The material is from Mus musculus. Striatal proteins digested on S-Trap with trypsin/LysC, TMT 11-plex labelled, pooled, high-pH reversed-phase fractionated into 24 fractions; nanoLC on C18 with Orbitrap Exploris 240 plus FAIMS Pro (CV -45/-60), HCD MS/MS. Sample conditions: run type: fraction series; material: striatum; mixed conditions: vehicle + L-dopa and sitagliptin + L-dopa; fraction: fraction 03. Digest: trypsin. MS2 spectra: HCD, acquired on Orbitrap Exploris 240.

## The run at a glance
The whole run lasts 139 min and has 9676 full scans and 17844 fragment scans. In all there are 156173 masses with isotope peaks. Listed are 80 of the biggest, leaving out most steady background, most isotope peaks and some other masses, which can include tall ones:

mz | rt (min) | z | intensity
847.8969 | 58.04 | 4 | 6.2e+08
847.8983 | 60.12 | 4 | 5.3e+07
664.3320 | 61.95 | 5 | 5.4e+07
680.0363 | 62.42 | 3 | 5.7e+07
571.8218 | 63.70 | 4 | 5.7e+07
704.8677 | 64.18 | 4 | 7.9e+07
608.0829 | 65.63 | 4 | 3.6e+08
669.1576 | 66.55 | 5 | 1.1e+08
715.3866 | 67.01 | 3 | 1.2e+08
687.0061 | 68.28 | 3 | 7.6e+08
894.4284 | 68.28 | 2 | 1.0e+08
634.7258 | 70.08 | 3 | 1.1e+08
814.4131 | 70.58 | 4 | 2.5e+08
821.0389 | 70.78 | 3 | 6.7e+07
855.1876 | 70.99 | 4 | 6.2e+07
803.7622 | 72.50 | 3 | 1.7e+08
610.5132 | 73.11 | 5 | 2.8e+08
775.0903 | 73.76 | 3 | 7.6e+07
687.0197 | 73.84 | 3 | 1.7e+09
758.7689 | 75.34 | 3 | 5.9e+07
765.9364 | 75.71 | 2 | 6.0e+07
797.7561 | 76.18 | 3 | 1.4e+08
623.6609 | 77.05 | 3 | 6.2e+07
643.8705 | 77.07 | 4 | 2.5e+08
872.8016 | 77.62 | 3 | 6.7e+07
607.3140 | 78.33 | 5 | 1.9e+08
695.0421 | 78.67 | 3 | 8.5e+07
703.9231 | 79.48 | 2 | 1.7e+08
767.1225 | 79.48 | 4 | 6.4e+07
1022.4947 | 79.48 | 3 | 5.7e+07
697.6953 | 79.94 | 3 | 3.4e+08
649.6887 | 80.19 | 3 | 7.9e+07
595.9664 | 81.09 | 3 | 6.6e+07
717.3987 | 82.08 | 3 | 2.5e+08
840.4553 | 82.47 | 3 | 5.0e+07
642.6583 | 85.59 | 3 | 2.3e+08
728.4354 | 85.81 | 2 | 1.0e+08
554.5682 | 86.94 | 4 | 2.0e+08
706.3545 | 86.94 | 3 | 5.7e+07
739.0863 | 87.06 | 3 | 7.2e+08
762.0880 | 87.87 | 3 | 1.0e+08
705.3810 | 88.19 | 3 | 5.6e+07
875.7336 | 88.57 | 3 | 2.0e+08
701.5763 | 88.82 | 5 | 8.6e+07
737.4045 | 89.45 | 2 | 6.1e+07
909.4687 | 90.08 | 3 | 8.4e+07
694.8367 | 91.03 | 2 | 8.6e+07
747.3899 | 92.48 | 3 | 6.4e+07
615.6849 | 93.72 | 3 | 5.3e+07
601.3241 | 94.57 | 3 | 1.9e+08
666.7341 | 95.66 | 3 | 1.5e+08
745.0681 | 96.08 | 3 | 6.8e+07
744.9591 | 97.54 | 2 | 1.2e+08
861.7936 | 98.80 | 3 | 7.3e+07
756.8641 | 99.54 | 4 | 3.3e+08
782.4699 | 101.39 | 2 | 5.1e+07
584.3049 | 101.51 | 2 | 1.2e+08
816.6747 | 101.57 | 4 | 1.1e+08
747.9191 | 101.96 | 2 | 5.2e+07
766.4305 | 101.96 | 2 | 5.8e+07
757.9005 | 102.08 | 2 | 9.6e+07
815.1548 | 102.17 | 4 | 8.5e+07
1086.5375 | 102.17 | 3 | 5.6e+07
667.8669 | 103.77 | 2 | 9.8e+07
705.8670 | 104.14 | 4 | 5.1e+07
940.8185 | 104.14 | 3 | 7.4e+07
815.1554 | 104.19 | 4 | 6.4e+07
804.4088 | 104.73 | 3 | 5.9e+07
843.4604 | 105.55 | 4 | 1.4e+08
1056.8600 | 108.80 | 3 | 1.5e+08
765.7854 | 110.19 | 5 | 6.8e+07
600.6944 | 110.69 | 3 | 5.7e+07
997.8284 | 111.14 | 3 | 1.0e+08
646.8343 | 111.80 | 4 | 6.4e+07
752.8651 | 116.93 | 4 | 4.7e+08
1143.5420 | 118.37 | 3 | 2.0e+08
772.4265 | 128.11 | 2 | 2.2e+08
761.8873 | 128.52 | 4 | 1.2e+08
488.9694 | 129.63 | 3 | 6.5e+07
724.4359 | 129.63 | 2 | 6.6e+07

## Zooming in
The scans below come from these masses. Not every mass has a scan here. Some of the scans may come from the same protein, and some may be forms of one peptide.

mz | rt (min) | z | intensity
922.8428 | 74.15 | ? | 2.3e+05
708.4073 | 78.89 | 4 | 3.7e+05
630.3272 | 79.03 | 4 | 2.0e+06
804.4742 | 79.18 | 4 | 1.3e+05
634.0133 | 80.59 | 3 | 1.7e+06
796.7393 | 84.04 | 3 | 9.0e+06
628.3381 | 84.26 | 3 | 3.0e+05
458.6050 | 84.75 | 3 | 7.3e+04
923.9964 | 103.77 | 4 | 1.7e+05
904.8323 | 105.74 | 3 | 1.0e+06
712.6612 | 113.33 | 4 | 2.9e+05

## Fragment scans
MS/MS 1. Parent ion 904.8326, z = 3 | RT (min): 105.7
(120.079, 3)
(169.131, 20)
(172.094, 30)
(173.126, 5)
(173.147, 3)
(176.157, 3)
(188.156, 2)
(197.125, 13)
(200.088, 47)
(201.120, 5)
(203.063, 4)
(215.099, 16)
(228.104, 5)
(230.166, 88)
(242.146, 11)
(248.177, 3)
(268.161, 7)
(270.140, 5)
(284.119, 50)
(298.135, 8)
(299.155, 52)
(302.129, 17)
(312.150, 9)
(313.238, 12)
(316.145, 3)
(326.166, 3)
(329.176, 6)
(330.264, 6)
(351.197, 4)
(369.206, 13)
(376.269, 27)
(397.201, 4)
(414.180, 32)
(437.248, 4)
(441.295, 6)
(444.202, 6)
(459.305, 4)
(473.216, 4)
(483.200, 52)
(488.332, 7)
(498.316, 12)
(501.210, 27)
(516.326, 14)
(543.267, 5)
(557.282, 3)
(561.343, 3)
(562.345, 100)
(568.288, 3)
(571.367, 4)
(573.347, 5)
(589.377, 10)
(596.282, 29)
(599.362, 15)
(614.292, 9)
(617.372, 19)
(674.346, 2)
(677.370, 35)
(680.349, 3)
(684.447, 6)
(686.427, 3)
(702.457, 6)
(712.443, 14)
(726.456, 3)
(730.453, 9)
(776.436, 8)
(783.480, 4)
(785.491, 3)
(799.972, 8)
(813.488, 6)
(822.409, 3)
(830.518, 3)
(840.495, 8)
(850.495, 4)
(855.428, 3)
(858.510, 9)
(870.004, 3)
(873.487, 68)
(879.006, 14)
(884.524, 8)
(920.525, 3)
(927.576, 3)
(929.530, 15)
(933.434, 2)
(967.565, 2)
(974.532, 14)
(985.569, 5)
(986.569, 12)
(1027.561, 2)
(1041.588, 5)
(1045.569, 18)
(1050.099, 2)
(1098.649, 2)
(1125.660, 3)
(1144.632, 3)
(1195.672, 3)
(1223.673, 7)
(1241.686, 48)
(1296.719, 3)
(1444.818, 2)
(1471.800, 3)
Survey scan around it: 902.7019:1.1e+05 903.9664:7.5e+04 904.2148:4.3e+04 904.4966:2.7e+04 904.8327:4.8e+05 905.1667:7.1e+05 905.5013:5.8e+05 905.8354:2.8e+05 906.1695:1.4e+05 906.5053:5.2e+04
Peak identities:
562.345	y2
230.166	whole tag
873.487	y5
284.119	internal VDS-H2O
1241.686	y9
677.370	y3
376.269	y1
1045.569	y7
302.129	internal VDS
974.532	y6
369.206	internal PVAT
312.150	internal PVD
298.135	internal DSL-H2O
776.436	y4
1223.673	y9-H2O
268.161	internal PVA
444.202	internal DSLQ
329.176	internal SLQ
270.140	internal ATP
437.248	y5²⁺
316.145	internal DSL
1471.800	b11
1144.632	y8
1027.561	y7-H2O
Best hit: (+229.16)-VVDSLQLTGTK(+100.02)PVATPVDWK(+229.16)
Certainty: 0.35
Not ruled out: something unlisted (confidence 0.65)
Protein: Peroxiredoxin-6 (Prdx6, O08709), if the peptide is right

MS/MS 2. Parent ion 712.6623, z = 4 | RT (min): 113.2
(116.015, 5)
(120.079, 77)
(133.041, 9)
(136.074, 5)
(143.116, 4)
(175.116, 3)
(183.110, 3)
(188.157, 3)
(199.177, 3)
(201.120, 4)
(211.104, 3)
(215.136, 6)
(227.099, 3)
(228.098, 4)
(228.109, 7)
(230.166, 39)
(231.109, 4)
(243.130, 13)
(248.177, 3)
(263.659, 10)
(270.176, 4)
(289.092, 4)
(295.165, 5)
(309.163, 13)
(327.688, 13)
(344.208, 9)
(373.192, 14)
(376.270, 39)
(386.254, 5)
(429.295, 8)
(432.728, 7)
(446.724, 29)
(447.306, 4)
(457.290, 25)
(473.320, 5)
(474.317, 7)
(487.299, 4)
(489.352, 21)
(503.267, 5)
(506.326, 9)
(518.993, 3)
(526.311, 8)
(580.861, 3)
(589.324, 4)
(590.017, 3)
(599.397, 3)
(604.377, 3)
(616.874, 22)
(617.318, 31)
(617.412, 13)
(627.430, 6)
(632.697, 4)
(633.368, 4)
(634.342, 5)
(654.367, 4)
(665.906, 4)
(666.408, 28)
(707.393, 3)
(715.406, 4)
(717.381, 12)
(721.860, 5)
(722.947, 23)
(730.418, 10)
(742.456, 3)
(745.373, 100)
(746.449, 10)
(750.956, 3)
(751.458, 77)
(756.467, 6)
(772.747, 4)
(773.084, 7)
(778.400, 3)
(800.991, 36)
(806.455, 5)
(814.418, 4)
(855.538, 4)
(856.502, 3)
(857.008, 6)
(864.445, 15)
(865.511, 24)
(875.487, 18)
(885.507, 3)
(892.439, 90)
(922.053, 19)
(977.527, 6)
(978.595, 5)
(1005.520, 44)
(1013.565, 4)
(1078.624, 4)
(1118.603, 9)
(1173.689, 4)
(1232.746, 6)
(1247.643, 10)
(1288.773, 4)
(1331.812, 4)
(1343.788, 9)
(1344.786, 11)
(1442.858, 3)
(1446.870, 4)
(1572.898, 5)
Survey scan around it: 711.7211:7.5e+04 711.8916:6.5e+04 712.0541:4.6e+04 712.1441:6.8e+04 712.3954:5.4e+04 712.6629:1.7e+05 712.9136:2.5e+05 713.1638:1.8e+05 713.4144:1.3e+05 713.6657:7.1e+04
Peak identities:
745.373	b4
892.439	b5
751.458	y9²⁺
120.079	imm. F
1005.520	b6
376.270	y1
230.166	whole tag
800.991	y10²⁺
617.318	b3
666.408	y7²⁺
457.290	b2
865.511	y11²⁺
722.947	y8²⁺
616.874	y6²⁺
489.352	y2
922.053	y12²⁺
875.487	y5
864.445	a5
243.130	internal LE
617.412	y3
717.381	a4
1247.643	b8
746.449	y4
344.208	b1
1118.603	b7
133.041	imm. C(cam)
429.295	a2
1232.746	y6
627.430	internal GIVK(+229.16)
215.136	internal LE-CO
977.527	a6
857.008	y11-H2O²⁺ isotope
978.595	y13²⁺
589.324	a3
289.092	internal C(+57.02)Q
1331.812	y7
715.406	internal VK(+229.16)EE
270.176	internal VGI
487.299	internal K(+229.16)E
742.456	y9-H2O²⁺
856.502	y11-H2O²⁺
599.397	y3-H2O
Best hit: (+229.16)-NIC(+57.02)QFLLEVGIVK(+229.16)EEQLK(+229.16)
Certainty: 0.99
Protein: Eukaryotic translation initiation factor 1b (Eif1b, Q9CXU9)

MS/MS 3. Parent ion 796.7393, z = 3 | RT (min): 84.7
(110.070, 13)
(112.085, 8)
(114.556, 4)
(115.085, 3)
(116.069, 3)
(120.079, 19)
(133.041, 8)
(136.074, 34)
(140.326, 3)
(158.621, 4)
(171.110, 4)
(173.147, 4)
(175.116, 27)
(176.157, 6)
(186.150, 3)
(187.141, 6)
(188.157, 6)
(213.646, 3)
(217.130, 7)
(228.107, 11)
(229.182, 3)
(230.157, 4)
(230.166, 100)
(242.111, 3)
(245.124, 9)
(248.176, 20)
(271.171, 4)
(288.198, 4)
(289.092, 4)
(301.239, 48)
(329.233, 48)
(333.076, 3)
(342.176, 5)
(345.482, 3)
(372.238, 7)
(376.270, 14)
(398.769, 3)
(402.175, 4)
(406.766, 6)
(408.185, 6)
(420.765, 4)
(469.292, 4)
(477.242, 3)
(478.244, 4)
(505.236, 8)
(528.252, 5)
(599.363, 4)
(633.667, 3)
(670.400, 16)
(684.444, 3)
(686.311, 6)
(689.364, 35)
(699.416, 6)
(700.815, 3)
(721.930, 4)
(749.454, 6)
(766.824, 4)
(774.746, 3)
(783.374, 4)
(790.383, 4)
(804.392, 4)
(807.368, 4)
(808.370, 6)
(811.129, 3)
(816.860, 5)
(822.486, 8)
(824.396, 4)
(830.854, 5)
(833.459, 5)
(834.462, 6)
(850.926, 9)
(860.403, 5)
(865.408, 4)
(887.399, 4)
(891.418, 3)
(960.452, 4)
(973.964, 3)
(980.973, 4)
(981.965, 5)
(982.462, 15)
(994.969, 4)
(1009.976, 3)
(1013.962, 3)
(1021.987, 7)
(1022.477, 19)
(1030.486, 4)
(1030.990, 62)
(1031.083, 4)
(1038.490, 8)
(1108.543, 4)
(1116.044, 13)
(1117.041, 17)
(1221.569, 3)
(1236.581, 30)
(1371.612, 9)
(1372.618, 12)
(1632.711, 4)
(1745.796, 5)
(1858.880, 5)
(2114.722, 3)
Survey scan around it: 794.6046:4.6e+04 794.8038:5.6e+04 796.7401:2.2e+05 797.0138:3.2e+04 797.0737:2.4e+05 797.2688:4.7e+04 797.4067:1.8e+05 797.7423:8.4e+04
Peak identities:
230.166	whole tag
301.239	a1
329.233	b1
689.364	y5
136.074	imm. Y
1236.581	y10
175.116	y1
120.079	imm. F
670.400	b4
505.236	internal PPFY
112.085	imm. R-NH3
1038.490	y8
133.041	imm. C(cam)
1021.987	y16-NH3²⁺
408.185	internal PFY
342.176	internal PPF
833.459	b5
981.965	y15²⁺
1030.486	y16²⁺
288.198	y2
824.396	internal PPFYYR
271.171	y2-NH3
402.175	internal C(+57.02)QL
804.392	y6
891.418	y7
Best hit: (+229.16)-VPPFYYRPTFSDC(+57.02)QLLR
Certainty: 0.99
Protein: ArfGAP with dual PH domains 1 (Adap1, E9PY16)

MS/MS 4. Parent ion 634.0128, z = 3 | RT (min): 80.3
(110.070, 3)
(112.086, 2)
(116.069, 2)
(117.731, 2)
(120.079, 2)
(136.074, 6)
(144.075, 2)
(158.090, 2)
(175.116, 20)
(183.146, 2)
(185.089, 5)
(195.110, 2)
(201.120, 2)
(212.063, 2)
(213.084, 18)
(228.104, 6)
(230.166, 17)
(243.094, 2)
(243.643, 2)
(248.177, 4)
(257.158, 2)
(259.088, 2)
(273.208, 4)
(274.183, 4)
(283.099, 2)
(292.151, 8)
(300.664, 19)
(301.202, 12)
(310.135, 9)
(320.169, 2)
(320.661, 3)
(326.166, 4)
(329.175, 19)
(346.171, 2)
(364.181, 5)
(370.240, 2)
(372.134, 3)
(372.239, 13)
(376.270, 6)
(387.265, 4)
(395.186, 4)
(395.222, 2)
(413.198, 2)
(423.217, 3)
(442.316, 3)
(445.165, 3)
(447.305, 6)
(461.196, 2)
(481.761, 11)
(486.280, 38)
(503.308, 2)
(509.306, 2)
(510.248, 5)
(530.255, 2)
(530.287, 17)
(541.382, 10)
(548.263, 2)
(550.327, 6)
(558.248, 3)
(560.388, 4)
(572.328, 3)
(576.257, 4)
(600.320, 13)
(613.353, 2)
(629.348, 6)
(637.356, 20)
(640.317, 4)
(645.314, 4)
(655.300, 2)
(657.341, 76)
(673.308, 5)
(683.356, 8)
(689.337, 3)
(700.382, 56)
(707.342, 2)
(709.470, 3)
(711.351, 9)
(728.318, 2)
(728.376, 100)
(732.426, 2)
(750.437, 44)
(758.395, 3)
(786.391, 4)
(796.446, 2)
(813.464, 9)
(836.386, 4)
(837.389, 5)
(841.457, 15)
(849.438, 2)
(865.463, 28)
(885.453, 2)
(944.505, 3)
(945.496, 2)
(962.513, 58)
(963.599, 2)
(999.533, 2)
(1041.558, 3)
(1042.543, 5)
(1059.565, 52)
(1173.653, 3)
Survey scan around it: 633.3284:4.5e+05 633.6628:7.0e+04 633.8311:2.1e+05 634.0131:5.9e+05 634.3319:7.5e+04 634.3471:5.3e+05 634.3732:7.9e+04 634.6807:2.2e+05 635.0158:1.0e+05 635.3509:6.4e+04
Peak identities:
728.376	b6
657.341	b5
962.513	y8
700.382	a6
1059.565	y9
750.437	y6
486.280	b3
865.463	y7
175.116	y1
637.356	y5
213.084	internal PD
230.166	whole tag
530.287	y9²⁺
841.457	b7
372.239	b2
600.320	b4
301.202	b1
481.761	y8²⁺
310.135	internal PPD
711.351	b6-NH3
813.464	a7
629.348	a5
550.327	y4
136.074	imm. Y
185.089	internal PD-CO
673.308	internal PPDLSY
1042.543	y9-NH3
364.181	internal LSY
510.248	internal PPDLS
326.166	internal PDL
387.265	y3
273.208	a1
640.317	b5-NH3
576.257	internal PDLSY
274.183	y2
1041.558	y9-H2O
944.505	y8-H2O
423.217	internal LPPD
689.337	internal PDLSYI
572.328	a4
201.120	internal LS
346.171	internal LSY-H2O
370.240	y3-NH3
413.198	internal PDLS
158.090	y1-NH3
732.426	y6-H2O
945.496	y8-NH3
112.086	imm. R-NH3
257.158	y2-NH3
195.110	internal PP
Best hit: (+229.16)-AANNGALPPDLSYIVR
Certainty: 0.99
Protein: Cytochrome c1, heme protein, mitochondrial (Cyc1, Q9D0M3)

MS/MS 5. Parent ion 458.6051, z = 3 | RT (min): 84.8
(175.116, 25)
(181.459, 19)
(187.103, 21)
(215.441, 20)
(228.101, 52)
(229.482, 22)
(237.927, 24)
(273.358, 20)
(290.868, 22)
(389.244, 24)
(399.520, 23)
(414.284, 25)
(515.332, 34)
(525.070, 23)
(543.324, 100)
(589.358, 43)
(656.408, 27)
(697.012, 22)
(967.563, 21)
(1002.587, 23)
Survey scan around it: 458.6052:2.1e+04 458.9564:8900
Peak identities:
543.324	b3
589.358	y5
515.332	a3
656.408	b4
414.284	b2
175.116	y1
389.244	y3
Best hit: (+229.16)-IAELESLTLR
Certainty: 0.99
Protein: ERC protein 2 (Erc2, Q6PH08)

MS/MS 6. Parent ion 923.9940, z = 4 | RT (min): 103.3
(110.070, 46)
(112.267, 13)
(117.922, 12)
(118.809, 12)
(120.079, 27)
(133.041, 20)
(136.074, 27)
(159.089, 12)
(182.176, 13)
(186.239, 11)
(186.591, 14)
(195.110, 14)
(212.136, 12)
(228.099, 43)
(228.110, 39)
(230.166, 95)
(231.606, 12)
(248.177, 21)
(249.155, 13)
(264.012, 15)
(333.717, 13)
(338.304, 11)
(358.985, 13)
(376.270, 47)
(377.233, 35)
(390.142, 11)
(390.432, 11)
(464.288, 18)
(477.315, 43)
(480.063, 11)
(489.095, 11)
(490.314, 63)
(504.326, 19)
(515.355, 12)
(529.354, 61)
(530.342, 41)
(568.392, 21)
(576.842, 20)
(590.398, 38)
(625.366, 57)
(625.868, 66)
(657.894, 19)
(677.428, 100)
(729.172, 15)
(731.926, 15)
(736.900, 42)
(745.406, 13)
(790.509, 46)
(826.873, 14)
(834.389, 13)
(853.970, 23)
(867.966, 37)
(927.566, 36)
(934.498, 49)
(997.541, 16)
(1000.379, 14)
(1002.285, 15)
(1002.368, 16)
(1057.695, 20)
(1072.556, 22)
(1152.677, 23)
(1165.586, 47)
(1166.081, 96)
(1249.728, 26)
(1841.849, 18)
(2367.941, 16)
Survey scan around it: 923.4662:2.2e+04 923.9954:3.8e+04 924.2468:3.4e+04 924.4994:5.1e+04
Peak identities:
677.428	y4
1166.081	b15²⁺ isotope
230.166	whole tag
625.868	y9²⁺ isotope
490.314	b2
529.354	b5²⁺
625.366	y9²⁺
934.498	b11²⁺
1165.586	b15²⁺
376.270	y1
790.509	y5
110.070	imm. H
477.315	y2
590.398	y3
927.566	y6
377.233	b1
120.079	imm. F
136.074	imm. Y
1249.728	y9
1152.677	y8
1072.556	b13²⁺
568.392	internal PLK(+229.16)
1057.695	b5
133.041	imm. C(cam)
576.842	y8²⁺
657.894	b7²⁺
464.288	y6²⁺
195.110	internal PP
Best hit: (+229.16)-FIPLK(+229.16)PC(+57.02)FYQDFEADIPPQHLSLTK(+229.16) selected as M+1
Certainty: 0.99
Protein: Secretory carrier-associated membrane protein 5 (Scamp5, Q9JKD3)

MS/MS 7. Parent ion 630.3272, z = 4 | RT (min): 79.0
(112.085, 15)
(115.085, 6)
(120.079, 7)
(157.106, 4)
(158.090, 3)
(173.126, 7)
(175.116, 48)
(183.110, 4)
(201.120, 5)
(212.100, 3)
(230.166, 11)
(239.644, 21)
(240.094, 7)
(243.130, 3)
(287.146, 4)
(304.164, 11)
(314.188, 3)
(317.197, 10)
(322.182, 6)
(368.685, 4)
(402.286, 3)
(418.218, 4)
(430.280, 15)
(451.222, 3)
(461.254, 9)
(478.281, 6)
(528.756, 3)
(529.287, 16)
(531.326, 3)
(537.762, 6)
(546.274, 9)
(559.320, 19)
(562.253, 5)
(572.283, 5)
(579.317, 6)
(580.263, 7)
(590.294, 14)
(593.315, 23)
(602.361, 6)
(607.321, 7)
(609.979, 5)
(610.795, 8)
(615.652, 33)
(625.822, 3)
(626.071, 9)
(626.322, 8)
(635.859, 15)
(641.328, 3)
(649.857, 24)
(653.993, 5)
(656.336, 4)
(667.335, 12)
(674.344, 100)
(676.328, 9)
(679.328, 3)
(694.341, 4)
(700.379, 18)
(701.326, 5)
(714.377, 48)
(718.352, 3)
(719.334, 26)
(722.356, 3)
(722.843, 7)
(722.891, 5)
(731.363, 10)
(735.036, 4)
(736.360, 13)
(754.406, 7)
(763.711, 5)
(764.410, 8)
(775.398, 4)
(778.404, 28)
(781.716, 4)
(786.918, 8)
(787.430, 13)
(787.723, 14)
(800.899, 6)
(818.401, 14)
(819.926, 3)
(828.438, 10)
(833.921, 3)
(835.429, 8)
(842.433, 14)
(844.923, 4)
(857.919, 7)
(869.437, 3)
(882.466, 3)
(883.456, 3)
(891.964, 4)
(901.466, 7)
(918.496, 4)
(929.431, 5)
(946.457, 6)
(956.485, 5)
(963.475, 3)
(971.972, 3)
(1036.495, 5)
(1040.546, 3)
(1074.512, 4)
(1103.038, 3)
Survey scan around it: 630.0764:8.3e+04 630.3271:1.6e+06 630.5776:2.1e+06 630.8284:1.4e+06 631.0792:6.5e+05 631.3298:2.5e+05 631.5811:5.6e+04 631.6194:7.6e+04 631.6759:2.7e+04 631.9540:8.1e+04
Peak identities:
674.344	b4
714.377	b10²⁺
175.116	y1
615.652	y14³⁺
778.404	b11²⁺
719.334	y5-NH3
649.857	b9²⁺
593.315	b8²⁺
239.644	y3²⁺
559.320	b3
529.287	b7²⁺
430.280	b2
112.085	imm. R-NH3
842.433	b12²⁺
590.294	y4-NH3
818.401	y6-NH3
787.430	b5
736.360	y5
667.335	y10²⁺
230.166	whole tag
304.164	y4²⁺
317.197	b1
731.363	y11²⁺
546.274	y8²⁺
461.254	y3-NH3
626.071	parent-NH3⁴⁺
835.429	y6
626.322	parent-NH3⁴⁺ isotope
610.795	y9²⁺
120.079	imm. F
857.919	y13-NH3²⁺
901.466	b6
607.321	y4
946.457	y7-NH3
478.281	y3
800.899	y12-NH3²⁺
537.762	y8-NH3²⁺
562.253	internal EEFR
1036.495	y16-NH3²⁺
653.993	y15³⁺
956.485	b14²⁺
656.336	b4-H2O
418.218	y6²⁺
891.964	b13²⁺
368.685	y5²⁺
1074.512	y8-NH3
157.106	y1-H2O
722.356	y11-H2O²⁺
531.326	a3
971.972	y15-NH3²⁺
314.188	y2-NH3
718.352	y5-H2O
402.286	a2
243.130	internal LE
833.921	b12-NH3²⁺
883.456	b6-H2O
158.090	y1-NH3
625.822	parent-H2O⁴⁺
1040.546	b7-NH3
Best hit: (+229.16)-SLEDLNRQLEQQVEEFRR
Certainty: 0.99
Protein: Apolipoprotein A-IV (Apoa4, P06728)

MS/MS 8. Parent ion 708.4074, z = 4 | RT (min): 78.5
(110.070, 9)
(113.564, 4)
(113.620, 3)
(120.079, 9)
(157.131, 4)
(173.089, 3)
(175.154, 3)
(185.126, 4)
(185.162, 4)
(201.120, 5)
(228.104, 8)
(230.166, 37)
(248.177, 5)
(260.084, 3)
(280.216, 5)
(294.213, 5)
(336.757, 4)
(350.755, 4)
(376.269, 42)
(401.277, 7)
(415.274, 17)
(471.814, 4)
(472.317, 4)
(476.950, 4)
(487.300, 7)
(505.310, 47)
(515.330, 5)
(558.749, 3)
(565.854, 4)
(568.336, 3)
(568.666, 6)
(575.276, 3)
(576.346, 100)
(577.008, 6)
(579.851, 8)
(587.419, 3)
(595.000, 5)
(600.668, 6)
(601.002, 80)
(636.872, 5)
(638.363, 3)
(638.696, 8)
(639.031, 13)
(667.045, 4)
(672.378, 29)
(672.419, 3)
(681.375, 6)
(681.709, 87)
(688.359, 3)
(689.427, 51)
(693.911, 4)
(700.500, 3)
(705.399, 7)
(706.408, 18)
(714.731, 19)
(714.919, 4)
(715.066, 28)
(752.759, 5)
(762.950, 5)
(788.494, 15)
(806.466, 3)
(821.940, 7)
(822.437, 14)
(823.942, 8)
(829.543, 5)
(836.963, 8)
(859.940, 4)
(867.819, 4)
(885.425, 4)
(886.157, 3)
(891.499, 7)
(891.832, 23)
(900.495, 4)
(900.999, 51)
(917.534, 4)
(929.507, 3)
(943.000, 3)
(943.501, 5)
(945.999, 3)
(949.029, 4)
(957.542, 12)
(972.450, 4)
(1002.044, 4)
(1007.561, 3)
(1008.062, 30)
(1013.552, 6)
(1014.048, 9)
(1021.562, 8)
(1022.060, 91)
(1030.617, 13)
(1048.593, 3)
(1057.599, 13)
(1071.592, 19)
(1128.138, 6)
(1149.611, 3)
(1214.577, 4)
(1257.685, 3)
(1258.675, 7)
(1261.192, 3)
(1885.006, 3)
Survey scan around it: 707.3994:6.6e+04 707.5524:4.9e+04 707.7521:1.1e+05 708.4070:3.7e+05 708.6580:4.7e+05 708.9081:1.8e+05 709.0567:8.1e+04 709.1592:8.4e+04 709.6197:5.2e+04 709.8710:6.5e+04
Peak identities:
576.346	y3
1022.060	b14²⁺
681.709	b14³⁺
601.002	b12³⁺
689.427	y4
900.999	b12²⁺
505.310	y2
376.269	y1
230.166	whole tag
715.066	b15³⁺ isotope
714.731	b15³⁺
1071.592	b15²⁺
706.408	b8-NH3²⁺
415.274	b3²⁺
788.494	y5
1030.617	y7
639.031	b13³⁺ isotope
957.542	b13²⁺
1014.048	b14-NH3²⁺ isotope
638.696	b13³⁺
579.851	b6²⁺
836.963	y13²⁺
487.300	y2-H2O
1013.552	b14-NH3²⁺
1128.138	b16²⁺
829.543	b3
762.950	b9-NH3²⁺
201.120	internal LS
515.330	b5²⁺
294.213	b1²⁺
636.872	b7²⁺
714.919	b8²⁺
185.126	internal LA
917.534	y6
350.755	b2²⁺
949.029	b13-NH3²⁺
157.131	internal LA-CO
476.950	b8³⁺
471.814	b4²⁺
260.084	internal SGD
806.466	b10-NH3²⁺
587.419	b1
700.500	b2
Best hit: (+229.16)-K(+229.16)LELSENRISGDLEVLAEK(+229.16)
Certainty: 0.99
Protein: Acidic leucine-rich nuclear phosphoprotein 32 family member A (Anp32a, O35381) (or a close relative)

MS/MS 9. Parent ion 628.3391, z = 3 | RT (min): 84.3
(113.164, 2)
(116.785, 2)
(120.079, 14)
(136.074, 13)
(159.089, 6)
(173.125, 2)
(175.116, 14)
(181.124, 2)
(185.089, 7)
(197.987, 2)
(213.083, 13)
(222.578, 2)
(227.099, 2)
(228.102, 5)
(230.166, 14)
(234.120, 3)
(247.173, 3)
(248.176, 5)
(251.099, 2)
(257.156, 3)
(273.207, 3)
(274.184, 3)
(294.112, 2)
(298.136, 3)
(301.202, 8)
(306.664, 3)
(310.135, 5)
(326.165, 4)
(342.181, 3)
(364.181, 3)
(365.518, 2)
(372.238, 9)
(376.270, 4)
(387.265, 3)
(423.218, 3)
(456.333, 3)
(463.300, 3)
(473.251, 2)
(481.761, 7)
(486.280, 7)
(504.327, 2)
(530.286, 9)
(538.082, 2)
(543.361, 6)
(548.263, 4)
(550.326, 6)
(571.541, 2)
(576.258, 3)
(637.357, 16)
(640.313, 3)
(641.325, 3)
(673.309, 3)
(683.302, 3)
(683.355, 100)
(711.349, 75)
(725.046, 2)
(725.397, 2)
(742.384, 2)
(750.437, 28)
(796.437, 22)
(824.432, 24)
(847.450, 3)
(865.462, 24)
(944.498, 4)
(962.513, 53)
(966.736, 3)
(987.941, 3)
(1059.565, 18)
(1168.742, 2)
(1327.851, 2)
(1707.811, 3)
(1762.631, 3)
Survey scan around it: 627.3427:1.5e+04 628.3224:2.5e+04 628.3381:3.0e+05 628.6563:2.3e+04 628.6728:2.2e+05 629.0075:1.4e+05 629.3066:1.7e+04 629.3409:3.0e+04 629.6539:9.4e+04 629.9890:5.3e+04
Relative to scan 4, the neutral mass is about 17.02 Da lighter. The peaks in common include scan 4's y4, y5, y6, y7, y8, y8²⁺, y9 and y9²⁺. Moved by the same mass: that scan's b5 to 640.313, b6 to 711.349, b7 to 824.432.
Peak identities:
683.355	a6
711.349	b6
962.513	y8
750.437	y6
824.432	b7
865.462	y7
796.437	a7
1059.565	y9
637.357	y5
175.116	y1
230.166	whole tag
213.083	internal PD
136.074	imm. Y
530.286	y9²⁺
372.238	b2
301.202	b1
481.761	y8²⁺
486.280	b3
185.089	internal PD-CO
550.326	y4
310.135	internal PPD
326.165	internal PDL
944.498	y8-H2O
640.313	b5
847.450	y7-H2O
273.207	a1
673.309	internal PPDLSY
364.181	internal LSY
257.156	y2-NH3
423.218	internal LPPD
576.258	internal PDLSY
387.265	y3
274.184	y2
251.099	internal SY
473.251	y8-NH3²⁺
Best hit: (+229.16)-AANN(-17.03)GALPPDLSYIVR
Certainty: 0.70
Not ruled out: something unlisted (confidence 0.30)
Protein: Cytochrome c1, heme protein, mitochondrial (Cyc1, Q9D0M3), if the peptide is right

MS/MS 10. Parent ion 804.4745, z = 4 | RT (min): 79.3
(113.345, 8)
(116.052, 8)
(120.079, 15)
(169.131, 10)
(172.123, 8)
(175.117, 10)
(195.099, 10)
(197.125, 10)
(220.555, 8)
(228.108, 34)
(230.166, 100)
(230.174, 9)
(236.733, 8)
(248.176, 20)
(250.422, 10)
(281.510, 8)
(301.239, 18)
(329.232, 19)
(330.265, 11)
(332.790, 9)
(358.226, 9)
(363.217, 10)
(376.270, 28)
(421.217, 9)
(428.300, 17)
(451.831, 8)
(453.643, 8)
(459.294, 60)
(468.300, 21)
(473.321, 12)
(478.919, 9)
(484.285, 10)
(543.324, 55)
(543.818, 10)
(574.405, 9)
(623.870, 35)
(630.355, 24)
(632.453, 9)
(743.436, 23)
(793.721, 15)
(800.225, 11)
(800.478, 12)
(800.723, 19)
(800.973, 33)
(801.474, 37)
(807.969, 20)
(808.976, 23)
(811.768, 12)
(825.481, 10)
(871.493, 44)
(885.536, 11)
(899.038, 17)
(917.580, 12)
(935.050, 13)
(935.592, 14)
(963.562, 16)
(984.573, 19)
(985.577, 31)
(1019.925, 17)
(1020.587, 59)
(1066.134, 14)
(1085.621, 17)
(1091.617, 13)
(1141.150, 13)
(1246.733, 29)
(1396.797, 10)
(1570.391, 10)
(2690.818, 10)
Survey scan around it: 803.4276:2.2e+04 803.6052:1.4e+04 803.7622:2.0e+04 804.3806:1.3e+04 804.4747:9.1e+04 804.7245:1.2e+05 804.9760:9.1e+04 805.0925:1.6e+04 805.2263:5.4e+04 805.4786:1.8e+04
Peak identities:
230.166	whole tag
543.324	b3
871.493	b6
801.474	b11²⁺ isotope
623.870	y6²⁺
800.973	b11²⁺
1246.733	y6
376.270	y1
630.355	b4
743.436	b5
468.300	y3²⁺
807.969	y10²⁺
329.232	b1
984.573	b7
301.239	a1
1085.621	b8
428.300	b2
899.038	b13²⁺
935.592	y3
917.580	y3-H2O
Best hit: (+229.16)-VVDSLQLTGTK(+229.16)PVATPVDW(+15.99)K(+229.16)K(+229.16)
Certainty: 0.90
Protein: Peroxiredoxin-6 (Prdx6, O08709)

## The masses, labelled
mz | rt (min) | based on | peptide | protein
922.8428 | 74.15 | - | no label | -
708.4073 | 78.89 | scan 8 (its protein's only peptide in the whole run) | (+229.16)-K(+229.16)LELSENRISGDLEVLAEK(+229.16) | Anp32a (or a close relative) (rests on one peptide)
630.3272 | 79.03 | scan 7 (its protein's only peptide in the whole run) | (+229.16)-SLEDLNRQLEQQVEEFRR | Apoa4 (rests on one peptide)
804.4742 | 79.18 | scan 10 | (+229.16)-VVDSLQLTGTK(+229.16)PVATPVDW(+15.99)K(+229.16)K(+229.16) | Prdx6
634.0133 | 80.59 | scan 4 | (+229.16)-AANNGALPPDLSYIVR | Cyc1
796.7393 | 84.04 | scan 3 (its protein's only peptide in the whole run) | (+229.16)-VPPFYYRPTFSDC(+57.02)QLLR | Adap1 (rests on one peptide)
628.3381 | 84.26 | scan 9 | (+229.16)-AANN(-17.03)GALPPDLSYIVR (uncertain) | Cyc1, if the peptide is right
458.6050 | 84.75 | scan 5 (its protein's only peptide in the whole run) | (+229.16)-IAELESLTLR | Erc2 (rests on one peptide)
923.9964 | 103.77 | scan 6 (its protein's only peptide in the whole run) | (+229.16)-FIPLK(+229.16)PC(+57.02)FYQDFEADIPPQHLSLTK(+229.16) selected as M+1 | Scamp5 (rests on one peptide)
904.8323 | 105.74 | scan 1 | (+229.16)-VVDSLQLTGTK(+100.02)PVATPVDWK(+229.16) (only a guess) | Prdx6, if the peptide is right
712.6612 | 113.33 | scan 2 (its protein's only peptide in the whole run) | (+229.16)-NIC(+57.02)QFLLEVGIVK(+229.16)EEQLK(+229.16) | Eif1b (rests on one peptide)